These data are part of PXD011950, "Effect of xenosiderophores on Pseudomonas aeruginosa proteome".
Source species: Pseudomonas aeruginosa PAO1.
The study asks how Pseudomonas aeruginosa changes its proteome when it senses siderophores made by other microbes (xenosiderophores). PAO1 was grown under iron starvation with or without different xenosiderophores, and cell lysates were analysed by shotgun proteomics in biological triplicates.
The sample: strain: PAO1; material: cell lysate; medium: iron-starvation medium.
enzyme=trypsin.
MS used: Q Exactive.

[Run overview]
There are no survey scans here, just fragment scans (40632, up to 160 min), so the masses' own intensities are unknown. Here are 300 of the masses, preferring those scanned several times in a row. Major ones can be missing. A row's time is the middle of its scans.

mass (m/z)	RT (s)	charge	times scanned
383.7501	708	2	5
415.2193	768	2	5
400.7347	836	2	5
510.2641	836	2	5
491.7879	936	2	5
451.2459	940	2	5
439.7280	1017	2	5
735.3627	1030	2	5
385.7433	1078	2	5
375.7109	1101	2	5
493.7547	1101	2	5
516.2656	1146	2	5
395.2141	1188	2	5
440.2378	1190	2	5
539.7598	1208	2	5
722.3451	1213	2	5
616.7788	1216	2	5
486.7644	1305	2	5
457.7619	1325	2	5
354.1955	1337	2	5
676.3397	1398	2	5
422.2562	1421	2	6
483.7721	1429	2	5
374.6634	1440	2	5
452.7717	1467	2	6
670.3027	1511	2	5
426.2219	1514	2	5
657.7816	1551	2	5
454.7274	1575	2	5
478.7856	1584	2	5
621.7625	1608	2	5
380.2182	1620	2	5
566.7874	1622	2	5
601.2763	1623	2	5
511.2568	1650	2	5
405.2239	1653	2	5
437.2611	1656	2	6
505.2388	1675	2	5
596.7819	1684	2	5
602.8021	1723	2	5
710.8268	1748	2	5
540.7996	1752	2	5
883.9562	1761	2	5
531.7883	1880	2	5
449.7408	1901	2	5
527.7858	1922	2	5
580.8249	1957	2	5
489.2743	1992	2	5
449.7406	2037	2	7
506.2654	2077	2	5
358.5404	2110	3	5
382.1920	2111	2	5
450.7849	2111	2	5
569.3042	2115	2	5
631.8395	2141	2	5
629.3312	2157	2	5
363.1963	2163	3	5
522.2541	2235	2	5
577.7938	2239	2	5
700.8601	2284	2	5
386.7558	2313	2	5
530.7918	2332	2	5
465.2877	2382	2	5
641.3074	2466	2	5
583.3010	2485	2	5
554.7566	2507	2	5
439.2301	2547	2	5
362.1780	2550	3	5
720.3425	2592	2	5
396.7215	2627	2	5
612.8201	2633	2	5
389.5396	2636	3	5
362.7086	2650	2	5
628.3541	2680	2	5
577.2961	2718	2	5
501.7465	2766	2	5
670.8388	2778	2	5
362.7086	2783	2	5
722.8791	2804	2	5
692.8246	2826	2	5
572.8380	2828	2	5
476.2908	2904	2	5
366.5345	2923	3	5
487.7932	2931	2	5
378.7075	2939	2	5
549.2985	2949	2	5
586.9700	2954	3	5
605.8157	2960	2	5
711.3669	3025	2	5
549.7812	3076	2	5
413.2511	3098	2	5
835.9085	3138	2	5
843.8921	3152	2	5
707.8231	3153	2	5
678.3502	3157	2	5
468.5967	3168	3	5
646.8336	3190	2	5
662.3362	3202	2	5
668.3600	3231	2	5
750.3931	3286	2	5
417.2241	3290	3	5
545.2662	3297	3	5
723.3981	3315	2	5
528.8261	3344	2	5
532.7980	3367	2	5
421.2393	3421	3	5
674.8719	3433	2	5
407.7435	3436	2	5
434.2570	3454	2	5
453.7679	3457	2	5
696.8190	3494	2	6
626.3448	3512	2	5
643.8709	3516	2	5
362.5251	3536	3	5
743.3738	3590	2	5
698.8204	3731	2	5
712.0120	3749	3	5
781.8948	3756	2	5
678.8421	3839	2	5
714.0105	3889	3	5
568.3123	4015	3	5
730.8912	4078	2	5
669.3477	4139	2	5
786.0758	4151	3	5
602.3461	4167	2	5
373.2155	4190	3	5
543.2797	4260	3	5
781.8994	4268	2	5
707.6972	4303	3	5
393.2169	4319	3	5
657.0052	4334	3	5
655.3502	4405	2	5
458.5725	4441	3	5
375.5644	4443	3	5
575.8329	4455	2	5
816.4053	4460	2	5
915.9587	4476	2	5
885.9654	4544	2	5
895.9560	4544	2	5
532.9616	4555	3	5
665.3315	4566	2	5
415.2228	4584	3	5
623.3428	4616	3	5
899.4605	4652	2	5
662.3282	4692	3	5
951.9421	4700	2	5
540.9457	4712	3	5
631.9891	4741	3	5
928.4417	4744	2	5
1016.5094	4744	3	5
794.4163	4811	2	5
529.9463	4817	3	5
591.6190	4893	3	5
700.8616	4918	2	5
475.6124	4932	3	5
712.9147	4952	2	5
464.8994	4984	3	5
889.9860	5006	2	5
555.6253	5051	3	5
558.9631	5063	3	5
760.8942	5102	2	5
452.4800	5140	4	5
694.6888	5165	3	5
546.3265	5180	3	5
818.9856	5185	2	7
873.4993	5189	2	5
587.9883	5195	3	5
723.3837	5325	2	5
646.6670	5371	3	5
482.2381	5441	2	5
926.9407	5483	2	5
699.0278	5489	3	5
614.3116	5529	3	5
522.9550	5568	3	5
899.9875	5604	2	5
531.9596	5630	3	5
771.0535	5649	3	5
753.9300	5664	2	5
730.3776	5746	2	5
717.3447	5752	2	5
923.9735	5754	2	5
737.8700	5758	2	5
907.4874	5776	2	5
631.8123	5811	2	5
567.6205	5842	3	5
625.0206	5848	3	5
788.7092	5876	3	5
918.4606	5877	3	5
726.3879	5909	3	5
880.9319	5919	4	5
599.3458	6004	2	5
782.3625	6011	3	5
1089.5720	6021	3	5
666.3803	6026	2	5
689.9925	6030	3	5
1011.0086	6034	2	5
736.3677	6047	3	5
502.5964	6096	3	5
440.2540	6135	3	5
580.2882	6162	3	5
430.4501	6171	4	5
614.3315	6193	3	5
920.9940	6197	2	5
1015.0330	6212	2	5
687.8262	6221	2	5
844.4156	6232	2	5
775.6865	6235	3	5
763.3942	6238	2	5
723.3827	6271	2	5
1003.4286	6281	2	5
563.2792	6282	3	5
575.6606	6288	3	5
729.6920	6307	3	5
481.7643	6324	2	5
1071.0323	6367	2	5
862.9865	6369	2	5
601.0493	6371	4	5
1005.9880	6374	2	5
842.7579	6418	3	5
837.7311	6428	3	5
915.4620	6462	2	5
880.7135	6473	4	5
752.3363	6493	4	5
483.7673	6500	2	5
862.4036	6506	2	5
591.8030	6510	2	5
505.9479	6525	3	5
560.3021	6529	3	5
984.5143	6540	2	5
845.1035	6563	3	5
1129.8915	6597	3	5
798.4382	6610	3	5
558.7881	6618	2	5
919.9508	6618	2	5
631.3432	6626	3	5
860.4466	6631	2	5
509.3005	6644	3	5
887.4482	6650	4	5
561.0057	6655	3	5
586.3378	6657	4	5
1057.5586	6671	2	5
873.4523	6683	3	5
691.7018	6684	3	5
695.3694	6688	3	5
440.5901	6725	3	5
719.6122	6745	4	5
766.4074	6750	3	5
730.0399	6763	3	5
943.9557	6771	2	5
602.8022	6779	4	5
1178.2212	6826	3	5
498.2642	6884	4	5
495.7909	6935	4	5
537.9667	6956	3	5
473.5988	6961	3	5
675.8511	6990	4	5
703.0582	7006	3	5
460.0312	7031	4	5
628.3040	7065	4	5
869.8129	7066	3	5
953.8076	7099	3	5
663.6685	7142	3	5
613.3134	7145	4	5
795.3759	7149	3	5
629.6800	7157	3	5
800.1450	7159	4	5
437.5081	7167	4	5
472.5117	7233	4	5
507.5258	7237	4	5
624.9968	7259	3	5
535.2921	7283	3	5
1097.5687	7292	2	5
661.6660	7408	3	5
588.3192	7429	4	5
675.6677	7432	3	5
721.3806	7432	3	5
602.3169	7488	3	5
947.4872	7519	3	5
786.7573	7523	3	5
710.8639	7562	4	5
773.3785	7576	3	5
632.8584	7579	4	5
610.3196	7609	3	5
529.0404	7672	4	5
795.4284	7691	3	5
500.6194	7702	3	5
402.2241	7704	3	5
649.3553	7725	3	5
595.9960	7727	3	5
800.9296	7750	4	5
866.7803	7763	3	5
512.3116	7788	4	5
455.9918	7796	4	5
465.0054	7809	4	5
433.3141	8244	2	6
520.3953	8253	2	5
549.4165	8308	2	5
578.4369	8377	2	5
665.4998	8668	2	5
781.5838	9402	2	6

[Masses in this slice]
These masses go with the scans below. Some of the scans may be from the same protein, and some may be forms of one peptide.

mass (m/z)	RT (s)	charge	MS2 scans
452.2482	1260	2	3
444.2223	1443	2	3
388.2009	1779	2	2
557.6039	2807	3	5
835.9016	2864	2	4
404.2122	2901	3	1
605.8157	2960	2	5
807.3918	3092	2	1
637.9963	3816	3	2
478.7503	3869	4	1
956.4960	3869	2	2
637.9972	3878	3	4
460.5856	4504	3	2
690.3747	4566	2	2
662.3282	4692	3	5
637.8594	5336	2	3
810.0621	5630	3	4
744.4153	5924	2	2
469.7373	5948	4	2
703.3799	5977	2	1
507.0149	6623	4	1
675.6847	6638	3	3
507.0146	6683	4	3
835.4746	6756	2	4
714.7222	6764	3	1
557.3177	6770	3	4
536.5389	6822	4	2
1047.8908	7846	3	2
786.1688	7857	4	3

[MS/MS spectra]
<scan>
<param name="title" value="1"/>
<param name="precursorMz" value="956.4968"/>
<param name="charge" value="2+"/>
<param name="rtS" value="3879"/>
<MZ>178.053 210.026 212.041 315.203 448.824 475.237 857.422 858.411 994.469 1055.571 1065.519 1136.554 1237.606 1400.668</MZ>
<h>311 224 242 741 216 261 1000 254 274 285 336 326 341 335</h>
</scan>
Annotation: [(315.203, "y3+ +PAK"), (475.237, "y4+ +C(+57.02)"), (857.422, "y8+"), (994.469, "y9+ +H"), (1065.519, "y10+ +A"), (1136.554, "y11+ +A"), (1237.606, "y12+ +T"), (1400.668, "y13+ +Y"), (1055.571, "b10+")]
Sequence: LKAAQYTAAHPGEVC(+57.02)PAK
Confidence in the match: probable, 90%

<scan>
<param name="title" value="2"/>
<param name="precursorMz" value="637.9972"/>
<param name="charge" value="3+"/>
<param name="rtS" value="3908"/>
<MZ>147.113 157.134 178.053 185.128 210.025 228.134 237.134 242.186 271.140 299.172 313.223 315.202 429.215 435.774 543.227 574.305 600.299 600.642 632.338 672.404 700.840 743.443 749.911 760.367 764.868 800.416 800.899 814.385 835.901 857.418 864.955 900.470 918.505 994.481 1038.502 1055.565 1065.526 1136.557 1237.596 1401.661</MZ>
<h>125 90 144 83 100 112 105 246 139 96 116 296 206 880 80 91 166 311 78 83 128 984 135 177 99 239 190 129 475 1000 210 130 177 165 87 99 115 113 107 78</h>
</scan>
Same neutral mass as scan 1, at another charge and at about the same time. The peaks in common include that scan's b10+, y3+, y8+, y9+, y10+, y11+ and y12+.
Annotation: [(147.113, "y1+ +K"), (315.202, "y3+ +PA"), (574.305, "y5+ +VC(+57.02)"), (760.367, "y7+ +GE"), (857.418, "y8+ +P"), (429.215, "y8++"), (994.481, "y9+ +H"), (1065.526, "y10+ +A"), (1136.557, "y11+ +A"), (1237.596, "y12+ +T"), (700.840, "y13++ +Y"), (764.868, "y14++ +Q"), (835.901, "y16++ +AA"), (600.299, "y17+++ +K"), (242.186, "b2+ +LK"), (313.223, "b3+ +A"), (918.505, "b9+"), (1055.565, "b10+ +H"), (271.140, "internal-AAQ"), (543.227, "internal-PGEVC(+57.02)")]
Sequence: LKAAQYTAAHPGEVC(+57.02)PAK
Confidence in the match: secure, 99%

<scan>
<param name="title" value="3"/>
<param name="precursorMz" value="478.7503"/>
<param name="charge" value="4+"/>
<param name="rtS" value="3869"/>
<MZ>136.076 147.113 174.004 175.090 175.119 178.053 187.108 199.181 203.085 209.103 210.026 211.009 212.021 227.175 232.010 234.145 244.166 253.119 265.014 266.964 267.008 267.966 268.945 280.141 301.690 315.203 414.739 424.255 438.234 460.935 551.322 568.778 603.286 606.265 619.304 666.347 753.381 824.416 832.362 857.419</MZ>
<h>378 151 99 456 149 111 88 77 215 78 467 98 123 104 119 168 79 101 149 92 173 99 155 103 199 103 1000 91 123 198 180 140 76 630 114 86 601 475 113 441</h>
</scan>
The same neutral mass as scan 2, in a different charge state. Shared peaks include scan 2's y1+, y3+ and y8+.
Annotation: [(147.113, "y1+ +K"), (315.203, "y3+ +PA"), (857.419, "y8+"), (568.778, "y11++ +AAH"), (619.304, "y12++ +T"), (136.076, "immonium Y")]
Sequence: LKAAQYTAAHPGEVC(+57.02)PAK
Confidence in the match: probable, 90%

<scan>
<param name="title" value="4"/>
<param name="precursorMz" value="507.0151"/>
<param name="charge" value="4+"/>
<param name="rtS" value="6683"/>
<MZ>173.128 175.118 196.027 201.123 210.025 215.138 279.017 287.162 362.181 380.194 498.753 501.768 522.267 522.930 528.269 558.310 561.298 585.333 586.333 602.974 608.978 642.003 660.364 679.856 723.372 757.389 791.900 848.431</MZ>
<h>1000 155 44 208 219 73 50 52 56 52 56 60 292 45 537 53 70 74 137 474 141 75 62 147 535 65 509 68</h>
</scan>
Annotation: [(175.118, "y1+ +R"), (561.298, "y5+"), (660.364, "y6+ +V"), (501.768, "y9++ +ARD"), (558.310, "y10++ +I"), (679.856, "y12++ +NE"), (723.372, "y13++ +S"), (791.900, "y14++ +H"), (528.269, "y14+++"), (848.431, "y15++ +I"), (608.978, "y16+++ +E"), (642.003, "y17+++ +V"), (201.123, "b2+ +TV"), (757.389, "y7-H2O+"), (173.128, "a2+"), (362.181, "internal-EIH-H2O"), (380.194, "internal-EIH")]
Sequence: TVEIHSNEIARDVGETVR
Confidence in the match: secure, 99%

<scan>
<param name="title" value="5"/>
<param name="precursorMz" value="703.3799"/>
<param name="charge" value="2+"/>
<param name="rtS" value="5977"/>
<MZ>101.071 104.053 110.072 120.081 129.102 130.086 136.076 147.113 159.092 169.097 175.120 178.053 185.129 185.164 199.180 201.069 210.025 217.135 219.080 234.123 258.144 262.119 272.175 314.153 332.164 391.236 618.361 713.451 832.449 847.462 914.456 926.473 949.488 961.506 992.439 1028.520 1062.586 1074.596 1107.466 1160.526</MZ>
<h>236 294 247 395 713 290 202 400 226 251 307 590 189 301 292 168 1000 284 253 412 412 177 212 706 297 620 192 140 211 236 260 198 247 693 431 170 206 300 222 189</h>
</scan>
Annotation: [(147.113, "y1+ +K"), (391.236, "y3+ +PF"), (618.361, "y5+ +VQ"), (847.462, "y7+ +TQ"), (961.506, "y8+ +N"), (1074.596, "y9+ +I"), (219.080, "b2+ +MS"), (332.164, "b3+ +L"), (129.102, "y1-H2O+"), (130.086, "y1-NH3+"), (201.069, "b2-H2O+"), (314.153, "b3-H2O+"), (101.071, "immonium Q"), (104.053, "immonium M"), (120.081, "immonium F")]
Sequence: MSLINTQVQPFK
Confidence in the match: secure, 99%

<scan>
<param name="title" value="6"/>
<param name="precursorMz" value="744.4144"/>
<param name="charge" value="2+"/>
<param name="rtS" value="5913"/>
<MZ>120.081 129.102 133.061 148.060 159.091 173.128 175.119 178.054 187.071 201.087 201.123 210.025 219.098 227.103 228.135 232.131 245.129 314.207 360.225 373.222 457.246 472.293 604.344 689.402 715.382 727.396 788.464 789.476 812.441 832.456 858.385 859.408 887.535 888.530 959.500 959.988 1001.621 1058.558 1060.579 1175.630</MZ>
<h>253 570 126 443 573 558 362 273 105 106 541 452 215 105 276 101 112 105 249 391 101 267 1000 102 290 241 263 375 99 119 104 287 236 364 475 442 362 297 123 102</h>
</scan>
Annotation: [(133.061, "y1+ +N"), (232.131, "y2+ +V"), (360.225, "y3+ +K"), (604.344, "y5+ +PF"), (1060.579, "y9+"), (201.123, "b2+ +SL"), (314.207, "b3+ +I"), (715.382, "y6-NH3+"), (173.128, "a2+"), (373.222, "internal-PFK"), (472.293, "internal-PFKV"), (120.081, "immonium F")]
Sequence: SLINTQVQPFKVN
Confidence in the match: secure, 99%

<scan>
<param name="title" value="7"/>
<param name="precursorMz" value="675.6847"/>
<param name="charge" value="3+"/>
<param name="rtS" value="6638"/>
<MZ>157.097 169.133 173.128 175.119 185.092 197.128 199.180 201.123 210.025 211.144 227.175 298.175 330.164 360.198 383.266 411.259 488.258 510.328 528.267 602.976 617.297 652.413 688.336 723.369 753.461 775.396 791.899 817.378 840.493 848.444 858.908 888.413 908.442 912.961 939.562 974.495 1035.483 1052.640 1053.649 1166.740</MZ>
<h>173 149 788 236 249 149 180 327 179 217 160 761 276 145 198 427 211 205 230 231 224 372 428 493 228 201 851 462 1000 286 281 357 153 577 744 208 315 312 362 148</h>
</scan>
Same neutral mass as scan 4, at another charge. The peaks in common include that scan's b2+, y1+, y13++, y14++ and y15++.
Annotation: [(175.119, "y1+ +R"), (775.396, "y7+"), (723.369, "y13++"), (791.899, "y14++ +H"), (848.444, "y15++ +I"), (912.961, "y16++ +E"), (201.123, "b2+ +TV"), (330.164, "b3+ +E"), (173.128, "a2+")]
Sequence: TVEIHSNEIARDVGETVR
Confidence in the match: probable, 90%

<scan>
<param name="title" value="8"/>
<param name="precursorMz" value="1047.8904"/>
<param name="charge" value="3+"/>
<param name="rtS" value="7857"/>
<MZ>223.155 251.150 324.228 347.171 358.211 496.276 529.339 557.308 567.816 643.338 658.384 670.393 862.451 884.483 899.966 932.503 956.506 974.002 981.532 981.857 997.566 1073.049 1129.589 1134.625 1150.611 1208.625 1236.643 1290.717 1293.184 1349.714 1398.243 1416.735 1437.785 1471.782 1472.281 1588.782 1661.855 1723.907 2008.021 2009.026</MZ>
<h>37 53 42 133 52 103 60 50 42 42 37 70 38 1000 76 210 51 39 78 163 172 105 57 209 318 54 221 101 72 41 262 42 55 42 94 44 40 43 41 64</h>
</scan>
Annotation: [(529.339, "y5+"), (658.384, "y6+ +E"), (884.483, "y8+ +PE"), (997.566, "y9+ +I"), (1134.625, "y10+ +H"), (567.816, "y10++"), (1290.717, "y12+ +GV"), (1437.785, "y13+ +F"), (1723.907, "y16+ +TNA"), (862.451, "y16++"), (1150.611, "y21++"), (1236.643, "y23++ +GD"), (1293.184, "y24++ +I"), (1349.714, "y25++ +L"), (1398.243, "y26++ +P"), (932.503, "y26+++"), (1471.782, "y27++ +F"), (347.171, "b3+ +AQF"), (557.308, "b5+ +PL"), (670.393, "b6+ +I"), (2008.021, "b19+"), (1073.049, "b20++ +H"), (1129.589, "b21++ +I"), (223.155, "internal-HI-CO"), (251.150, "internal-HI"), (324.228, "internal-PLI"), (358.211, "internal-FPL"), (496.276, "internal-PLIGD"), (1472.281, "y27++ isotope"), (2009.026, "b19+ isotope")]
Sequence: AQFPLIGDPTHQLTNAFGVHIPEEGLALR
Confidence in the match: secure, 99%

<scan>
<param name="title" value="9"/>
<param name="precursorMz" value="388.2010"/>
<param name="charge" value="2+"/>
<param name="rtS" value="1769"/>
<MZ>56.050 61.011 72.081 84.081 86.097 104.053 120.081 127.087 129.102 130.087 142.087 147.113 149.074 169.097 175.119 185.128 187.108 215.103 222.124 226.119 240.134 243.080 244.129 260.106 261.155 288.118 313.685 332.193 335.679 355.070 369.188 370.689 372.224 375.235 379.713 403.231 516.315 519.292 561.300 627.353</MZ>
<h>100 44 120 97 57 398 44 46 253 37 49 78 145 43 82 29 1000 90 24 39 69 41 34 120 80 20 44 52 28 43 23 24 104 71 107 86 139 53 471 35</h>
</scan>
Annotation: [(175.119, "y1+ +R"), (375.235, "y3+ +TV"), (561.300, "y5+ +GE"), (215.103, "b2+ +DV"), (187.108, "a2+"), (244.129, "a3+"), (288.118, "internal-GET"), (72.081, "immonium V")]
Sequence: DVGETVR
Confidence in the match: favoured, 70%

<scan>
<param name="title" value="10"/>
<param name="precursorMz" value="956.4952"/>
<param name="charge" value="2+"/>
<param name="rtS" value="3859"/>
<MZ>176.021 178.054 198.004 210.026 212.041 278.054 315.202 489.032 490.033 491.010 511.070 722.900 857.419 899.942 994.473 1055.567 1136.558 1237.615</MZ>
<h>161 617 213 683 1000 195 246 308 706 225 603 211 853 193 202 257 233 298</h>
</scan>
The same precursor as scan 1 and at about the same time. Shared peaks include that scan's b10+, y3+, y8+, y9+, y11+ and y12+.
Annotation: [(315.202, "y3+ +PAK"), (857.419, "y8+"), (994.473, "y9+ +H"), (1136.558, "y11+ +AA"), (1237.615, "y12+ +T"), (899.942, "y17++"), (1055.567, "b10+")]
Sequence: LKAAQYTAAHPGEVC(+57.02)PAK
Confidence in the match: probable, 90%

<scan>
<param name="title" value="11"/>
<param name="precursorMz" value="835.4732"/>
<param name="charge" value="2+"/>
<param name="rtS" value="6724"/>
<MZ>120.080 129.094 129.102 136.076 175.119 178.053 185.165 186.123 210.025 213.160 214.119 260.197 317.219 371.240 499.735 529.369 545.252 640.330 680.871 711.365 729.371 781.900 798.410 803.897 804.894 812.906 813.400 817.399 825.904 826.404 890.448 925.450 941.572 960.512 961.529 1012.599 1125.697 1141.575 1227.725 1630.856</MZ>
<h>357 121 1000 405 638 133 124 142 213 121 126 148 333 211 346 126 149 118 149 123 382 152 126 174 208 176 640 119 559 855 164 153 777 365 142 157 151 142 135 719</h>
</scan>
Annotation: [(260.197, "y2+ +KI"), (317.219, "y3+ +G"), (529.369, "y5+ +LV"), (941.572, "y9+"), (1012.599, "y10+ +A"), (1125.697, "y11+ +L"), (545.252, "b5+"), (729.371, "b7+ +LA"), (1141.575, "b11+"), (640.330, "b6-H2O+"), (711.365, "b7-H2O+")]
Sequence: EGEKTLAPSLDLVGKI
Confidence in the match: probable, 90%

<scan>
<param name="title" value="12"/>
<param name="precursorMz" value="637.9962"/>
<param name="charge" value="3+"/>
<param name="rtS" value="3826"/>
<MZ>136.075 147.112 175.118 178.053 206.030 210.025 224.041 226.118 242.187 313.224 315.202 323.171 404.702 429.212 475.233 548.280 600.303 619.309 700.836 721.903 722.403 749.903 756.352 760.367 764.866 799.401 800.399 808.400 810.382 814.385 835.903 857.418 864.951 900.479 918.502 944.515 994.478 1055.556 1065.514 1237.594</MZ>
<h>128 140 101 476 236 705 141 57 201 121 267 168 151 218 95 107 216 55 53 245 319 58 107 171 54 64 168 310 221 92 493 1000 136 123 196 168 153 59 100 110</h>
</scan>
Same precursor as scan 2. Shared peaks include scan 2's y8++, y9+, y10+, y12+, y13++, y14++, y16++ and y17+++.
Annotation: [(147.112, "y1+ +K"), (315.202, "y3+ +PA"), (475.233, "y4+ +C(+57.02)"), (760.367, "y7+ +GEV"), (857.418, "y8+ +P"), (429.212, "y8++"), (994.478, "y9+ +H"), (1065.514, "y10+ +A"), (1237.594, "y12+ +TA"), (619.309, "y12++"), (700.836, "y13++ +Y"), (764.866, "y14++ +Q"), (835.903, "y16++ +AA"), (600.303, "y17+++ +K"), (242.187, "b2+ +LK"), (313.224, "b3+ +A"), (918.502, "b9+"), (1055.556, "b10+ +H"), (799.401, "b15++"), (756.352, "y14-NH3++"), (136.075, "immonium Y")]
Sequence: LKAAQYTAAHPGEVC(+57.02)PAK
Confidence in the match: secure, 99%

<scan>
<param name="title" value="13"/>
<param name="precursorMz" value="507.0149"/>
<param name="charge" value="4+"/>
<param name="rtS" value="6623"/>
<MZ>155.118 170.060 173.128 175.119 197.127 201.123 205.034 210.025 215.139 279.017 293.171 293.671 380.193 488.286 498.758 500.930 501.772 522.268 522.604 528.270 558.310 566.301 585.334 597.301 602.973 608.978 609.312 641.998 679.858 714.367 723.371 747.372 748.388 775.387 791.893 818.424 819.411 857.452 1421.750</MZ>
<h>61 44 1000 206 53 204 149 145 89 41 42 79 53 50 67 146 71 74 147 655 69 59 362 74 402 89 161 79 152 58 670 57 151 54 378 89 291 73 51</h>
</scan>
The same precursor as scan 4. The peaks in common include scan 4's y9++, y10++, y12++, y13++, y14++, y14+++, y16+++ and y17+++.
Annotation: [(175.119, "y1+ +R"), (775.387, "y7+"), (501.772, "y9++ +AR"), (558.310, "y10++ +I"), (679.858, "y12++ +NE"), (723.371, "y13++ +S"), (791.893, "y14++ +H"), (528.270, "y14+++"), (608.978, "y16+++ +EI"), (641.998, "y17+++ +V"), (201.123, "b2+ +TV"), (714.367, "y13-H2O++"), (173.128, "a2+"), (380.193, "internal-EIH"), (609.312, "y16+++ isotope")]
Sequence: TVEIHSNEIARDVGETVR
Confidence in the match: secure, 99%

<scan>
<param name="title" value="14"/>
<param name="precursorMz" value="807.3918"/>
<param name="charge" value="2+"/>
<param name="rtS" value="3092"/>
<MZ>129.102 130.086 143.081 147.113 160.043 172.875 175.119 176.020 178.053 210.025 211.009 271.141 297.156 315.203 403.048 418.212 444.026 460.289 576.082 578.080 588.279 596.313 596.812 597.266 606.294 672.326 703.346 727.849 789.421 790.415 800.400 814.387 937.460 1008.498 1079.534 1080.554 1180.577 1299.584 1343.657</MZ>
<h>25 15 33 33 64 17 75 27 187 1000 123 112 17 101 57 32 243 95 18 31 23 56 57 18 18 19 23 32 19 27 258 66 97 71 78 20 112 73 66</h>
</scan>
Annotation: [(147.113, "y1+ +K"), (315.203, "y3+ +PA"), (418.212, "y4+ +C"), (703.346, "y7+ +GEV"), (800.400, "y8+ +P"), (937.460, "y9+ +H"), (1008.498, "y10+ +A"), (1079.534, "y11+ +A"), (1180.577, "y12+ +T"), (1343.657, "y13+ +Y"), (672.326, "y13++"), (143.081, "b2+ +AA"), (271.141, "b3+ +Q"), (606.294, "b6+ +YTA"), (814.387, "b8+ +AH"), (1299.584, "b13+"), (129.102, "y1-H2O+"), (130.086, "y1-NH3+"), (727.849, "y14-NH3++"), (588.279, "b6-H2O+")]
Sequence: AAQYTAAHPGEVCPAK
Confidence in the match: secure, 99%

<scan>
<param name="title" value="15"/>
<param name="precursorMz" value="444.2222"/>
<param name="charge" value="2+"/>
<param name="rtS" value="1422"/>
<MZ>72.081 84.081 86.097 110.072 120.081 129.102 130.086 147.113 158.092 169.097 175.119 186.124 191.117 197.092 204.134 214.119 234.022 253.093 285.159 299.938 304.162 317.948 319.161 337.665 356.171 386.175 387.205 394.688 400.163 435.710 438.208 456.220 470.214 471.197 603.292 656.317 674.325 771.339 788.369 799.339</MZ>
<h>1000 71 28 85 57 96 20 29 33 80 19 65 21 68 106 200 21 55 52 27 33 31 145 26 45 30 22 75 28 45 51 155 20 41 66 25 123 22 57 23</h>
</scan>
Annotation: [(147.113, "y1+ +K"), (204.134, "y2+ +G"), (319.161, "y3+ +N(+0.98)"), (456.220, "y4+ +H"), (603.292, "y5+ +F"), (674.325, "y6+ +A"), (337.665, "y6++"), (788.369, "y7+ +N"), (394.688, "y7++"), (214.119, "b2+ +VN"), (285.159, "b3+ +A"), (129.102, "y1-H2O+"), (130.086, "y1-NH3+"), (438.208, "y4-H2O+"), (771.339, "y7-NH3+"), (386.175, "y7-NH3++"), (197.092, "b2-NH3+"), (186.124, "a2+"), (435.710, "precursor-NH3++"), (253.093, "internal-HN(+0.98)"), (356.171, "internal-AFH"), (400.163, "internal-FHN(+0.98)"), (470.214, "internal-NAFH"), (471.197, "internal-AFHN(+0.98)"), (72.081, "immonium V"), (84.081, "immonium K-NH3"), (110.072, "immonium H"), (120.081, "immonium F")]
Sequence: VNAFHN(+0.98)GK
Confidence in the match: secure, 99%

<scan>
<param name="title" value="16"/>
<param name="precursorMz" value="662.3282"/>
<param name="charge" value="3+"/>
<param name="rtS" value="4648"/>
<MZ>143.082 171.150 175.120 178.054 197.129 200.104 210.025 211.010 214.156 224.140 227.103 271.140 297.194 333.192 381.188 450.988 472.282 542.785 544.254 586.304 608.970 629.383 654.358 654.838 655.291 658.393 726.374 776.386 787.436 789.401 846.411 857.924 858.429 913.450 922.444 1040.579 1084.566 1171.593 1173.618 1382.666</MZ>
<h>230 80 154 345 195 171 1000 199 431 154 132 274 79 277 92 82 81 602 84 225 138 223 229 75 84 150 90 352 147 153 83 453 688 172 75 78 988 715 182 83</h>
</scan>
Against scan 14, this peptide measures about 371.19 Da heavier. The peaks in common include scan 14's b2+ and b3+. Moved by the same mass, divided by the ion's charge: that scan's y4+ to 789.401 (y6+ here), y8+ to 1171.593 (y10+ here), y13++ to 857.924 (y15++ here).
Annotation: [(333.192, "y2+ +WK"), (629.383, "y5+ +PAK"), (789.401, "y6+ +C(+57.02)"), (1171.593, "y10+"), (586.304, "y10++"), (654.838, "y11++ +H"), (776.386, "y14++ +TAA"), (857.924, "y15++ +Y"), (143.082, "b2+ +AA"), (271.140, "b3+ +Q"), (913.450, "y16-NH3++"), (297.194, "internal-PAK"), (381.188, "internal-TAAH"), (858.429, "y15++ isotope")]
Sequence: AAQYTAAHPGEVC(+57.02)PAKWK
Confidence in the match: probable, 90%

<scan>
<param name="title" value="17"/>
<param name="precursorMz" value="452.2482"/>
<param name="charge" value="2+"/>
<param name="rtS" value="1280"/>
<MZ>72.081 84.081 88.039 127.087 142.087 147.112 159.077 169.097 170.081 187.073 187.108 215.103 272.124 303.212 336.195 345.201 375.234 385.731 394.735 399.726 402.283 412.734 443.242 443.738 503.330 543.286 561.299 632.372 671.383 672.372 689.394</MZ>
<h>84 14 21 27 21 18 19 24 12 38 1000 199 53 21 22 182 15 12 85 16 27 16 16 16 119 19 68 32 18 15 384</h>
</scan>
Annotation: [(147.112, "y1+ +K"), (303.212, "y2+ +R"), (402.283, "y3+ +V"), (503.330, "y4+ +T"), (632.372, "y5+ +E"), (689.394, "y6+ +G"), (345.201, "y6++"), (394.735, "y7++ +V"), (215.103, "b2+ +DV"), (272.124, "b3+ +G"), (671.383, "y6-H2O+"), (672.372, "y6-NH3+"), (336.195, "y6-H2O++"), (385.731, "y7-H2O++"), (88.039, "a1+"), (187.108, "a2+"), (443.242, "precursor-H2O++"), (443.738, "precursor-NH3++"), (159.077, "internal-GE-CO"), (187.073, "internal-GE"), (72.081, "immonium V"), (84.081, "immonium K-NH3")]
Sequence: DVGETVRK
Confidence in the match: secure, 99%

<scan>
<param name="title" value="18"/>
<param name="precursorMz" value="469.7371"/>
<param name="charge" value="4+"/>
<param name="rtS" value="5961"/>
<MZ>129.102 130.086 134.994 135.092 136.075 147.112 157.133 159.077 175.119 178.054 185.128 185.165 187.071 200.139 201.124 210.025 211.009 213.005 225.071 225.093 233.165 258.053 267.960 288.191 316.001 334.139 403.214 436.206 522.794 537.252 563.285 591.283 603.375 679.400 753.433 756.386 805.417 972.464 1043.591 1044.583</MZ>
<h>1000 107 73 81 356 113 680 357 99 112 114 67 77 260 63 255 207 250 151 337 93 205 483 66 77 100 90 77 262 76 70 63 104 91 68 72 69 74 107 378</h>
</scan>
Annotation: [(147.112, "y1+ +K"), (756.386, "y6+"), (436.206, "y7++ +D"), (972.464, "y8+ +T"), (537.252, "y9++ +T"), (591.283, "b6+"), (129.102, "y1-H2O+"), (130.086, "y1-NH3+"), (563.285, "a6+"), (136.075, "immonium Y")]
Sequence: AGAEVYIVTTDTHFSHK
Confidence in the match: probable, 90%

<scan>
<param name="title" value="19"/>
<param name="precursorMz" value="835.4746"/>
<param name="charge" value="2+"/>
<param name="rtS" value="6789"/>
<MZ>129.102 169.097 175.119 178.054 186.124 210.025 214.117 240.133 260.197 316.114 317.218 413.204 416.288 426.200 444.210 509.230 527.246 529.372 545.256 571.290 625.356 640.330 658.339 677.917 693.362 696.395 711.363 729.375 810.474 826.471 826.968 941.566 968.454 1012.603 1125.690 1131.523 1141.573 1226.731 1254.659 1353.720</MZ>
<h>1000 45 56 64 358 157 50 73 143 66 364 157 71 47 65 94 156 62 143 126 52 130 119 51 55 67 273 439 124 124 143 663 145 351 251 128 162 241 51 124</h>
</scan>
Same precursor as scan 11. The peaks in common include scan 11's b7+, b11+, y2+, y3+, y5+, y9+, y10+ and y11+.
Annotation: [(260.197, "y2+ +KI"), (317.218, "y3+ +G"), (416.288, "y4+ +V"), (529.372, "y5+ +L"), (941.566, "y9+"), (1012.603, "y10+ +A"), (1125.690, "y11+ +L"), (1226.731, "y12+ +T"), (677.917, "y13++ +K"), (316.114, "b3+ +EGE"), (444.210, "b4+ +K"), (545.256, "b5+ +T"), (658.339, "b6+ +L"), (729.375, "b7+ +A"), (1141.573, "b11+"), (571.290, "b11++"), (1254.659, "b12+ +L"), (1353.720, "b13+ +V"), (426.200, "b4-H2O+"), (527.246, "b5-H2O+"), (640.330, "b6-H2O+"), (711.363, "b7-H2O+"), (826.471, "precursor-H2O++"), (826.968, "precursor-NH3++"), (169.097, "internal-AP"), (186.124, "internal-GK"), (413.204, "internal-PSLD"), (625.356, "internal-PSLDLV")]
Sequence: EGEKTLAPSLDLVGKI
Confidence in the match: secure, 99%

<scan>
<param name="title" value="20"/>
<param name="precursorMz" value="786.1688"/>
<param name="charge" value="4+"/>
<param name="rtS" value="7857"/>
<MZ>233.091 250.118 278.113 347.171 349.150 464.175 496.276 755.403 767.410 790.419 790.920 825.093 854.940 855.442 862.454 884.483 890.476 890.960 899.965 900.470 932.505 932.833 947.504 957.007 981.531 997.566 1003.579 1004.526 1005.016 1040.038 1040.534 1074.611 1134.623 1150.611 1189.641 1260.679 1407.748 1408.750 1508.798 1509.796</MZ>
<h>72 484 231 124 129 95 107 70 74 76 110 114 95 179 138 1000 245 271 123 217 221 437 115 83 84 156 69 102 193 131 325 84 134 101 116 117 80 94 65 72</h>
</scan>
The same neutral mass as scan 8, in a different charge state and at about the same time. Shared peaks include that scan's b3+, y8+, y9+, y10+, y16++, y21++ and y26+++.
Annotation: [(884.483, "y8+"), (997.566, "y9+ +I"), (1134.623, "y10+ +H"), (1508.798, "y14+"), (862.454, "y16++ +TN"), (1150.611, "y21++"), (767.410, "y21+++"), (932.505, "y26+++"), (981.531, "y27+++ +F"), (347.171, "b3+ +AQF"), (1040.534, "b10+"), (1004.526, "b19++"), (496.276, "internal-PLIGD"), (932.833, "y26+++ isotope"), (1509.796, "y14+ isotope")]
Sequence: AQFPLIGDPTHQLTNAFGVHIPEEGLALR
Confidence in the match: probable, 90%

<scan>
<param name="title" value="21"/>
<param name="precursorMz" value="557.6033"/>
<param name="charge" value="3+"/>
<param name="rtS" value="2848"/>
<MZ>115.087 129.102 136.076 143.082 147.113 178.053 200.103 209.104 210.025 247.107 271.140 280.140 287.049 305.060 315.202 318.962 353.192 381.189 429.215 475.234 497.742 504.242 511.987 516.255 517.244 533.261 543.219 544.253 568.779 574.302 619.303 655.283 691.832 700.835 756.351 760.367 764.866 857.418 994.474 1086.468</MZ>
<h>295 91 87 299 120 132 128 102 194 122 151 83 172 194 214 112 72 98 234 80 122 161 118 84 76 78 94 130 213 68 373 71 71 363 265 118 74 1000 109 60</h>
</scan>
Compared with scan 14, the neutral mass is about 57.02 Da heavier. Recurring here: scan 14's b2+, b3+, y1+ and y3+. Moved by the same mass, divided by the ion's charge: that scan's y4+ to 475.234, y7+ to 760.367, y8+ to 857.418, y9+ to 994.474, y13++ to 700.835.
Annotation: [(147.113, "y1+ +K"), (315.202, "y3+ +PA"), (475.234, "y4+ +C(+57.02)"), (574.302, "y5+ +V"), (760.367, "y7+ +GE"), (857.418, "y8+ +P"), (429.215, "y8++"), (994.474, "y9+ +H"), (497.742, "y9++"), (533.261, "y10++ +A"), (568.779, "y11++ +A"), (619.303, "y12++ +T"), (700.835, "y13++ +Y"), (764.866, "y14++ +Q"), (143.082, "b2+ +AA"), (271.140, "b3+ +Q"), (129.102, "y1-H2O+"), (691.832, "y13-H2O++"), (756.351, "y14-NH3++"), (517.244, "b5-H2O+"), (115.087, "a2+"), (200.103, "internal-AQ"), (209.104, "internal-AH"), (280.140, "internal-AAH"), (381.189, "internal-TAAH"), (543.219, "internal-PGEVC(+57.02)"), (136.076, "immonium Y")]
Sequence: AAQYTAAHPGEVC(+57.02)PAK
Confidence in the match: secure, 99%

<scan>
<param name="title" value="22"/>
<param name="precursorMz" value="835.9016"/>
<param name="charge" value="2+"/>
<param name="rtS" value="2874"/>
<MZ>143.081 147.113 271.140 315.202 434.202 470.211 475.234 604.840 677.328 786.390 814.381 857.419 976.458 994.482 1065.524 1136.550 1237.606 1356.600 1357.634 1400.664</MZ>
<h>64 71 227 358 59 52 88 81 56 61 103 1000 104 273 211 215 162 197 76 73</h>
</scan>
The same neutral mass as scan 21, in a different charge state and at about the same time. Shared peaks include that scan's b2+, b3+, y1+, y3+, y4+, y8+ and y9+.
Annotation: [(147.113, "y1+ +K"), (315.202, "y3+ +PA"), (475.234, "y4+ +C(+57.02)"), (857.419, "y8+"), (994.482, "y9+ +H"), (1065.524, "y10+ +A"), (1136.550, "y11+ +A"), (1237.606, "y12+ +T"), (1400.664, "y13+ +Y"), (143.081, "b2+ +AA"), (271.140, "b3+ +Q"), (434.202, "b4+ +Y"), (677.328, "b7+ +TAA"), (814.381, "b8+ +H"), (1356.600, "b13+"), (976.458, "y9-H2O+"), (786.390, "a8+")]
Sequence: AAQYTAAHPGEVC(+57.02)PAK
Confidence in the match: secure, 99%

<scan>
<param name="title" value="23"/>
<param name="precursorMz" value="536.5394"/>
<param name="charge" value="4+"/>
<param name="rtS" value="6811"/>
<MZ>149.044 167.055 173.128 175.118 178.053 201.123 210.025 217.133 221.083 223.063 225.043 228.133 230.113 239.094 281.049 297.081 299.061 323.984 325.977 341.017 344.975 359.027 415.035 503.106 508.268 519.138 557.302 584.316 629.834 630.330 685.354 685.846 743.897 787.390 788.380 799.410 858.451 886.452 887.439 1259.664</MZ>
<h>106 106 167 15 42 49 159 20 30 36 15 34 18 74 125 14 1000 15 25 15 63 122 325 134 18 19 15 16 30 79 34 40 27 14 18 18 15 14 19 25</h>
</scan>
Against scan 6, this peptide measures about 655.31 Da heavier. The peaks in common include scan 6's b2+. Moved by the same mass: that scan's y1+ to 788.380 (y7+ here), y2+ to 887.439 (y8+ here), y5+ to 1259.664 (y11+ here).
Annotation: [(788.380, "y7+"), (887.439, "y8+ +V"), (508.268, "y9++ +K"), (1259.664, "y11+ +PF"), (630.330, "y11++"), (743.897, "y13++ +VQ"), (858.451, "y15++ +TQ"), (201.123, "b2+ +SL"), (685.846, "y12-NH3++"), (799.410, "y14-NH3++"), (173.128, "a2+")]
Sequence: SLINTQVQPFKVNAFHN(+0.98)GK
Confidence in the match: uncertain, 60%
Runners-up: SLINTQVQPFKVN(+0.98)AFHNGK (outside chance, 10%)

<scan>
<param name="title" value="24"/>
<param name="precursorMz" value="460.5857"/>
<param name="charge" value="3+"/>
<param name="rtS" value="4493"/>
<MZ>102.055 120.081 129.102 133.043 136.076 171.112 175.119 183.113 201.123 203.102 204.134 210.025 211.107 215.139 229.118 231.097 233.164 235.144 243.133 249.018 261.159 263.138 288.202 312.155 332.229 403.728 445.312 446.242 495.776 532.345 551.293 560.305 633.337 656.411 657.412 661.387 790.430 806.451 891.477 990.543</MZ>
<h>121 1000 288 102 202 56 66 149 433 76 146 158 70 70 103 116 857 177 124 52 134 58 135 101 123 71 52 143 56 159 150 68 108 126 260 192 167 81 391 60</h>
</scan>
Annotation: [(204.134, "y2+ +GK"), (332.229, "y3+ +K"), (445.312, "y4+ +L"), (532.345, "y5+ +S"), (661.387, "y6+ +E"), (790.430, "y7+ +E"), (891.477, "y8+ +T"), (446.242, "y8++"), (990.543, "y9+ +V"), (495.776, "y9++"), (261.159, "b2+ +FI"), (129.102, "y1-H2O+"), (551.293, "y10-H2O++"), (233.164, "a2+"), (183.113, "internal-VT-H2O"), (201.123, "internal-VT"), (203.102, "internal-TE-CO"), (211.107, "internal-EV-H2O"), (215.139, "internal-IE-CO"), (229.118, "internal-EV"), (231.097, "internal-TE"), (243.133, "internal-IE"), (102.055, "immonium E"), (120.081, "immonium F")]
Sequence: FIEVTEESLKGK
Confidence in the match: secure, 99%

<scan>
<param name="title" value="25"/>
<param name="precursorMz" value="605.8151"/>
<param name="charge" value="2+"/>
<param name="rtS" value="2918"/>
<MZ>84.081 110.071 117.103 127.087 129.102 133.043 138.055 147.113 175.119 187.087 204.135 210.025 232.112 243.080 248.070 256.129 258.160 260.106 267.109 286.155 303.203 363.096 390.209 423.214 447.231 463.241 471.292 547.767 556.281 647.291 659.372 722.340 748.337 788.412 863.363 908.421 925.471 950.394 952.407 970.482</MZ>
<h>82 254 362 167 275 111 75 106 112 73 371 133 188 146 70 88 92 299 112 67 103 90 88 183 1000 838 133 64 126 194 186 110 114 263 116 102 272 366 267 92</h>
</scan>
Annotation: [(147.113, "y1+ +K"), (204.135, "y2+ +G"), (303.203, "y3+ +V"), (471.292, "y5+ +PA"), (659.372, "y7+ +TS"), (788.412, "y8+ +E"), (925.471, "y9+ +H"), (463.241, "y9++"), (556.281, "y10++ +W"), (286.155, "b2+ +VW"), (423.214, "b3+ +H"), (908.421, "b8+"), (129.102, "y1-H2O+"), (547.767, "y10-NH3++"), (258.160, "a2+"), (256.129, "internal-SPA"), (267.109, "internal-HE"), (84.081, "immonium K-NH3"), (110.071, "immonium H")]
Sequence: VWHETSPAVGK
Confidence in the match: secure, 99%

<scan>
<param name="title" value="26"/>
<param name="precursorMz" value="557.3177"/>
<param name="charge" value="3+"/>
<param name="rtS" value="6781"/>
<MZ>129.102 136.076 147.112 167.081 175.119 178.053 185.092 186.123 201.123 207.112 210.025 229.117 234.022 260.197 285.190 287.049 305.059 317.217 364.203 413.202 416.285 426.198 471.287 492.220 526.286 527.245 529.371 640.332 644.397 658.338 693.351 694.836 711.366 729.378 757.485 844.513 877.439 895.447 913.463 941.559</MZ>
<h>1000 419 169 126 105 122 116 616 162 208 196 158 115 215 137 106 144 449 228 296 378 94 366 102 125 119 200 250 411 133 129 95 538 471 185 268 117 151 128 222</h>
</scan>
Same neutral mass as scan 11, at another charge. Shared peaks include that scan's b7+, y2+, y3+, y5+ and y9+.
Annotation: [(260.197, "y2+ +KI"), (317.217, "y3+ +G"), (416.285, "y4+ +V"), (529.371, "y5+ +L"), (644.397, "y6+ +D"), (757.485, "y7+ +L"), (844.513, "y8+ +S"), (941.559, "y9+ +P"), (471.287, "y9++"), (658.338, "b6+"), (729.378, "b7+ +A"), (913.463, "b9+ +PS"), (426.198, "b4-H2O+"), (527.245, "b5-H2O+"), (640.332, "b6-H2O+"), (711.366, "b7-H2O+"), (895.447, "b9-H2O+"), (167.081, "internal-PS-H2O"), (185.092, "internal-PS"), (186.123, "internal-GK"), (201.123, "internal-SL"), (229.117, "internal-LD"), (285.190, "internal-VGK"), (413.202, "internal-PSLD"), (526.286, "internal-PSLDL")]
Sequence: EGEKTLAPSLDLVGKI
Confidence in the match: secure, 99%

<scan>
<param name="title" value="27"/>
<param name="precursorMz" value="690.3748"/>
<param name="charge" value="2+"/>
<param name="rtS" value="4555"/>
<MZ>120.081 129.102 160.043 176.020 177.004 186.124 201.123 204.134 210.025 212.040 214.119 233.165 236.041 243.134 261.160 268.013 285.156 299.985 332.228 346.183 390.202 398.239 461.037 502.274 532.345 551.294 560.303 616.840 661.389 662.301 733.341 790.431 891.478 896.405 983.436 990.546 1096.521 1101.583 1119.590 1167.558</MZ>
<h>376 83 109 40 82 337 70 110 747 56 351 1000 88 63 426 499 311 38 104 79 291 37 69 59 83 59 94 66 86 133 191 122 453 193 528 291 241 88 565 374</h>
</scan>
The same neutral mass as scan 24, in a different charge state. The peaks in common include scan 24's b2+, y2+, y3+, y5+, y6+, y7+, y8+ and y9+.
Annotation: [(204.134, "y2+ +GK"), (332.228, "y3+ +K"), (532.345, "y5+ +SL"), (661.389, "y6+ +E"), (790.431, "y7+ +E"), (891.478, "y8+ +T"), (990.546, "y9+ +V"), (1119.590, "y10+ +E"), (560.303, "y10++"), (616.840, "y11++ +I"), (261.160, "b2+ +FI"), (390.202, "b3+ +E"), (129.102, "y1-H2O+"), (186.124, "y2-H2O+"), (1101.583, "y10-H2O+"), (551.294, "y10-H2O++"), (233.165, "a2+"), (201.123, "internal-VT"), (243.134, "internal-IE"), (120.081, "immonium F")]
Sequence: FIEVTEESLKGK
Confidence in the match: secure, 99%
Probably mixed in: NVALSYAC(+57.02)GVGGGR, charge 2, m/z 690.84; its peaks: b2+ 214.119, b3+ 285.156, y4+ 346.183, b4+ 398.239, y6+ 502.274, y7+ 662.301, y8+ 733.341, y9+ 896.405, y10+ 983.436, y11+ 1096.521, y12+ 1167.558

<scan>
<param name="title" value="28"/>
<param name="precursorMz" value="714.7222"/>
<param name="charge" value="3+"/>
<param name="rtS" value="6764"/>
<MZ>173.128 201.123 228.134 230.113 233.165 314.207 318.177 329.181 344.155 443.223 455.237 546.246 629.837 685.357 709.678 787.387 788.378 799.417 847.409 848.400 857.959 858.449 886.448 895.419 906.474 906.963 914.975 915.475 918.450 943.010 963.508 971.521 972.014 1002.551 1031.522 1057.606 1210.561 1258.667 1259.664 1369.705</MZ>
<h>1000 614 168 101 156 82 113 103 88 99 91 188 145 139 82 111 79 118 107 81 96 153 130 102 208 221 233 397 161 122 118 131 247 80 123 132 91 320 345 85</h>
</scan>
Relative to scan 6, the neutral mass is about 654.33 Da heavier. Shared peaks include scan 6's b2+ and b3+. Moved by the same mass: that scan's y1+ to 787.387 (y7+ here), y2+ to 886.448 (y8+ here), y5+ to 1258.667 (y11+ here).
Annotation: [(318.177, "y3+ +NGK"), (455.237, "y4+ +H"), (787.387, "y7+ +NAF"), (886.448, "y8+ +V"), (1258.667, "y11+ +PFK"), (629.837, "y11++"), (857.959, "y15++"), (914.975, "y16++ +N"), (971.521, "y17++ +I"), (201.123, "b2+ +SL"), (314.207, "b3+ +I"), (1369.705, "y12-NH3+"), (685.357, "y12-NH3++"), (173.128, "a2+"), (228.134, "internal-IN"), (230.113, "internal-TQ"), (329.181, "internal-INT"), (344.155, "internal-NTQ"), (443.223, "internal-NTQV"), (915.475, "y16++ isotope"), (972.014, "y17++ isotope"), (1259.664, "y11+ isotope")]
Sequence: SLINTQVQPFKVNAFHNGK
Confidence in the match: probable, 90%

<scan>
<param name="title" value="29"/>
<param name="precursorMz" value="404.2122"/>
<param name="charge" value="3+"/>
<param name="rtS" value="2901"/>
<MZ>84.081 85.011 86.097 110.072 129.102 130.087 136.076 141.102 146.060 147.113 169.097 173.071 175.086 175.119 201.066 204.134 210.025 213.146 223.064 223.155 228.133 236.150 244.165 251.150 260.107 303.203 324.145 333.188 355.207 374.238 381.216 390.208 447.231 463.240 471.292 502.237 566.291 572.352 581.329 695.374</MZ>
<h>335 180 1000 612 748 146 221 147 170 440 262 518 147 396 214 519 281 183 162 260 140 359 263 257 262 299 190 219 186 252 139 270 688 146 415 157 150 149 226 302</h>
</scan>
Same neutral mass as scan 25, in a different charge state and at about the same time. Shared peaks include that scan's y1+, y2+, y3+, y5+ and y9++.
Annotation: [(147.113, "y1+ +K"), (204.134, "y2+ +G"), (303.203, "y3+ +V"), (374.238, "y4+ +A"), (471.292, "y5+ +P"), (236.150, "y5++"), (463.240, "y9++"), (129.102, "y1-H2O+"), (130.087, "y1-NH3+"), (228.133, "internal-AVG"), (84.081, "immonium K-NH3"), (110.072, "immonium H")]
Sequence: VWHETSPAVGK
Confidence in the match: secure, 99%

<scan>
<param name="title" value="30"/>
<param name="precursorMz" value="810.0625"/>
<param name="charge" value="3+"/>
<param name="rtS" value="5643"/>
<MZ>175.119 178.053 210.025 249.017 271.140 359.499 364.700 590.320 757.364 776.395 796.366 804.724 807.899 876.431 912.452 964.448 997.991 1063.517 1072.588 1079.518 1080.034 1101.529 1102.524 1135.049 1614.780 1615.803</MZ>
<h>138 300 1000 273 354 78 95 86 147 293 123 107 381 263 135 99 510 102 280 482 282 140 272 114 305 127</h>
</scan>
Against scan 16, the neutral mass is about 443.20 Da heavier. The peaks in common include that scan's b3+. Moved by the same mass, divided by the ion's charge: that scan's y2+ to 776.395 (y6+ here), y5+ to 1072.588 (y9+ here), y10+ to 1614.780 (y14+ here), y10++ to 807.899 (y14++ here), y11++ to 876.431 (y15++ here).
Annotation: [(590.320, "y5+"), (776.395, "y6+ +W"), (1072.588, "y9+ +PAK"), (1614.780, "y14+"), (807.899, "y14++"), (876.431, "y15++ +H"), (997.991, "y18++ +TAA"), (1079.518, "y19++ +Y"), (271.140, "b3+ +AAQ"), (1135.049, "y20-NH3++"), (796.366, "b8-H2O+")]
Sequence: AAQYTAAHPGEVC(+57.02)PAKWKEGEK
Confidence in the match: probable, 90%

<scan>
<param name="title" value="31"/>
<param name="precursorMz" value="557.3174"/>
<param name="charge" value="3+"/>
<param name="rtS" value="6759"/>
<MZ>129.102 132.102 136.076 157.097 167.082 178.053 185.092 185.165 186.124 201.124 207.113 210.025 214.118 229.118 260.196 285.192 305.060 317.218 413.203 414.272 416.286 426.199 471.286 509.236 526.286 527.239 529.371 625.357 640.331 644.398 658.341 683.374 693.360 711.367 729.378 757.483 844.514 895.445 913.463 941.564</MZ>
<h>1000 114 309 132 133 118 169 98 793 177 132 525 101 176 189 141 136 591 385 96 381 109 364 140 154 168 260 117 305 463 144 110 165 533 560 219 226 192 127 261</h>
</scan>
Same precursor as scan 26 and at about the same time. Shared peaks include scan 26's y3+, y4+, y5+, y6+, y7+, y8+, y9+ and y9++.
Annotation: [(132.102, "y1+ +I"), (260.196, "y2+ +K"), (317.218, "y3+ +G"), (416.286, "y4+ +V"), (529.371, "y5+ +L"), (644.398, "y6+ +D"), (757.483, "y7+ +L"), (844.514, "y8+ +S"), (941.564, "y9+ +P"), (471.286, "y9++"), (658.341, "b6+"), (729.378, "b7+ +A"), (913.463, "b9+ +PS"), (426.199, "b4-H2O+"), (640.331, "b6-H2O+"), (711.367, "b7-H2O+"), (895.445, "b9-H2O+"), (129.102, "internal-VG-CO"), (157.097, "internal-VG"), (167.082, "internal-PS-H2O"), (185.092, "internal-PS"), (186.124, "internal-GK"), (201.124, "internal-SL"), (229.118, "internal-LD"), (285.192, "internal-VGK"), (413.203, "internal-PSLD"), (414.272, "internal-KTLA"), (526.286, "internal-PSLDL"), (625.357, "internal-PSLDLV")]
Sequence: EGEKTLAPSLDLVGKI
Confidence in the match: secure, 99%

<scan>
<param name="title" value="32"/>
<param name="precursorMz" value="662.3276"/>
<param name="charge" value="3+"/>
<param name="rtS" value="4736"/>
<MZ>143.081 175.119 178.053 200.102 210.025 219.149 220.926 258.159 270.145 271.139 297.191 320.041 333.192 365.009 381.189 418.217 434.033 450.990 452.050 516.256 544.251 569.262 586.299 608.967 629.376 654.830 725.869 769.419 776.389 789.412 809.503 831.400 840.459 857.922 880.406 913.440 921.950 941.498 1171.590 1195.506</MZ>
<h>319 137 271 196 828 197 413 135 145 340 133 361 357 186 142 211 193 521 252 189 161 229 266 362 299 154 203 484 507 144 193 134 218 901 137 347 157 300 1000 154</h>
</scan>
Same precursor as scan 16. Recurring here: scan 16's y2+, y5+, y6+, y10+, y10++, y11++, y14++ and y15++.
Annotation: [(333.192, "y2+ +WK"), (629.376, "y5+ +PAK"), (789.412, "y6+ +C(+57.02)"), (1171.590, "y10+"), (586.299, "y10++"), (654.830, "y11++ +H"), (725.869, "y13++ +AA"), (776.389, "y14++ +T"), (857.922, "y15++ +Y"), (921.950, "y16++ +Q"), (143.081, "b2+ +AA"), (271.139, "b3+ +Q"), (913.440, "y16-NH3++"), (200.102, "internal-AQ"), (297.191, "internal-PAK"), (381.189, "internal-TAAH")]
Sequence: AAQYTAAHPGEVC(+57.02)PAKWK
Confidence in the match: secure, 99%

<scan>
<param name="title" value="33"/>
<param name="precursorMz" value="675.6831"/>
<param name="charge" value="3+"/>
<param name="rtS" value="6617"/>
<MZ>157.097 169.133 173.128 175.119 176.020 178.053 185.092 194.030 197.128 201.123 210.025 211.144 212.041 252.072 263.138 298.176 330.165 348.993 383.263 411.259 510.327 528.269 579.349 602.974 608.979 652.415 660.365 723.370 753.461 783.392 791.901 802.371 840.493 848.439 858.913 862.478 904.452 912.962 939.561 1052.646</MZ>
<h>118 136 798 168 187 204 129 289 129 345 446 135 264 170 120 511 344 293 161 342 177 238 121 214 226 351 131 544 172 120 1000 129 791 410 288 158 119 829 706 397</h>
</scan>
Same neutral mass as scan 13, in a different charge state and at about the same time. The peaks in common include scan 13's b2+, y1+, y13++, y14++ and y16+++.
Annotation: [(175.119, "y1+ +R"), (660.365, "y6+"), (723.370, "y13++"), (791.901, "y14++ +H"), (848.439, "y15++ +I"), (912.962, "y16++ +E"), (608.979, "y16+++"), (201.123, "b2+ +TV"), (330.165, "b3+ +E"), (783.392, "y14-NH3++"), (904.452, "y16-NH3++"), (173.128, "a2+")]
Sequence: TVEIHSNEIARDVGETVR
Confidence in the match: probable, 90%

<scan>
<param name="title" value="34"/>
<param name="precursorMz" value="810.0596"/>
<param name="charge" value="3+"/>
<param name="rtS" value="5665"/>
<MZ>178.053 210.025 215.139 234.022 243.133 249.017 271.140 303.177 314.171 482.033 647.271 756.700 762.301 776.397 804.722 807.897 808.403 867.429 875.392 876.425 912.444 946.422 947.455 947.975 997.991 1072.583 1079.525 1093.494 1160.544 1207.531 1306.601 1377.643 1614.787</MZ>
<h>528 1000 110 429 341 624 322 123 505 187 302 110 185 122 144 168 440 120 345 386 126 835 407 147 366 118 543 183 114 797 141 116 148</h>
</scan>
The same precursor as scan 30 and at about the same time. Recurring here: that scan's b3+, y6+, y9+, y14+, y14++, y15++, y18++ and y19++.
Annotation: [(776.397, "y6+"), (1072.583, "y9+ +PAK"), (1614.787, "y14+"), (807.897, "y14++"), (876.425, "y15++ +H"), (947.455, "y17++ +AA"), (997.991, "y18++ +T"), (1079.525, "y19++ +Y"), (271.140, "b3+ +AAQ"), (867.429, "y15-H2O++")]
Sequence: AAQYTAAHPGEVC(+57.02)PAKWKEGEK
Confidence in the match: probable, 90%

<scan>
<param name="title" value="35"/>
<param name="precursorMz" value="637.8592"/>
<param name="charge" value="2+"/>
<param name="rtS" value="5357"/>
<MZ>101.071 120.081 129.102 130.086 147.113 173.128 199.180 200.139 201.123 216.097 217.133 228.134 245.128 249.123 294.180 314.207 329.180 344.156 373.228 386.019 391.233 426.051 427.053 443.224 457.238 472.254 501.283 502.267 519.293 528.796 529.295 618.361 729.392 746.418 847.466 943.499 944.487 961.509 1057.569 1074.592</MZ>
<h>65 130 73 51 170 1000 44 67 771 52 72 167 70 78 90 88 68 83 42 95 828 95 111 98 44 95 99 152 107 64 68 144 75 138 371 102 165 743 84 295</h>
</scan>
Against scan 5, this peptide measures about 131.04 Da lighter. The peaks in common include scan 5's y1+, y3+, y5+, y7+, y8+ and y9+. Moved by the same mass: that scan's b3+ to 201.123 (b2+ here).
Annotation: [(147.113, "y1+ +K"), (294.180, "y2+ +F"), (391.233, "y3+ +P"), (519.293, "y4+ +Q"), (618.361, "y5+ +V"), (746.418, "y6+ +Q"), (847.466, "y7+ +T"), (961.509, "y8+ +N"), (1074.592, "y9+ +I"), (201.123, "b2+ +SL"), (314.207, "b3+ +I"), (529.295, "b5+ +NT"), (129.102, "y1-H2O+"), (130.086, "y1-NH3+"), (501.283, "y4-H2O+"), (502.267, "y4-NH3+"), (729.392, "y6-NH3+"), (943.499, "y8-H2O+"), (944.487, "y8-NH3+"), (472.254, "y8-H2O++"), (1057.569, "y9-NH3+"), (528.796, "y9-H2O++"), (173.128, "a2+"), (200.139, "internal-IN-CO"), (216.097, "internal-NT"), (217.133, "internal-PF-CO"), (228.134, "internal-IN"), (245.128, "internal-PF"), (329.180, "internal-INT"), (344.156, "internal-NTQ"), (443.224, "internal-NTQV"), (457.238, "internal-INTQ"), (101.071, "immonium Q"), (120.081, "immonium F")]
Sequence: SLINTQVQPFK
Confidence in the match: secure, 99%

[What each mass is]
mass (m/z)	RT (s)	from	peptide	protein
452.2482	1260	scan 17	DVGETVRK	ahpC
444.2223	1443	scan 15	VNAFHN(+0.98)GK	ahpC
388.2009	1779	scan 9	DVGETVR (uncertain)	ahpC, if the peptide is right
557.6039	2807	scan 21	AAQYTAAHPGEVC(+57.02)PAK	ahpC
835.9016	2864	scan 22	AAQYTAAHPGEVC(+57.02)PAK	ahpC
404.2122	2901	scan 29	VWHETSPAVGK	ahpC
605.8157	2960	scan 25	VWHETSPAVGK	ahpC
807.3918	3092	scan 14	AAQYTAAHPGEVCPAK	ahpC
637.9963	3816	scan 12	LKAAQYTAAHPGEVC(+57.02)PAK	ahpC
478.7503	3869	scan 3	LKAAQYTAAHPGEVC(+57.02)PAK	ahpC
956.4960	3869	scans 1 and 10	LKAAQYTAAHPGEVC(+57.02)PAK	ahpC
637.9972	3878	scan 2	LKAAQYTAAHPGEVC(+57.02)PAK	ahpC
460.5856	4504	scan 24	FIEVTEESLKGK	ahpC
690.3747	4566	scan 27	FIEVTEESLKGK	ahpC
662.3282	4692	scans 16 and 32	AAQYTAAHPGEVC(+57.02)PAKWK	ahpC
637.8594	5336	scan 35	SLINTQVQPFK	ahpC
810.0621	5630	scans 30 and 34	AAQYTAAHPGEVC(+57.02)PAKWKEGEK	ahpC
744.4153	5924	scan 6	SLINTQVQPFKVN	ahpC
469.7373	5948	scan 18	AGAEVYIVTTDTHFSHK	ahpC
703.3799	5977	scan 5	MSLINTQVQPFK	ahpC
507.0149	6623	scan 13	TVEIHSNEIARDVGETVR	ahpC
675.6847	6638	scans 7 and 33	TVEIHSNEIARDVGETVR	ahpC
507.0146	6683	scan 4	TVEIHSNEIARDVGETVR	ahpC
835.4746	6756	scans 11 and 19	EGEKTLAPSLDLVGKI	ahpC
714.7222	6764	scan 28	SLINTQVQPFKVNAFHNGK	ahpC
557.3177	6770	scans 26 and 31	EGEKTLAPSLDLVGKI	ahpC
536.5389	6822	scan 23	SLINTQVQPFKVNAFHN(+0.98)GK (uncertain)	ahpC, if the peptide is right
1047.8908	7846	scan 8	AQFPLIGDPTHQLTNAFGVHIPEEGLALR	ahpC
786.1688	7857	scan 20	AQFPLIGDPTHQLTNAFGVHIPEEGLALR	ahpC

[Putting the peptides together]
- Scans 1, 2, 3, 4, 5, 6, 7, 8, 10, 11, 12, 13, 14, 15, 16, 17, 18, 19, 20, 21, 22, 24, 25, 26, 27, 28, 29, 30, 31, 32, 33, 34 and 35: 16 peptides of Alkyl hydroperoxide reductase C (ahpC, Q02UU0). These scans cover residues 1-32, 64-120 and 133-187 of its 187 residues. Scans 9 and 23 may belong here too.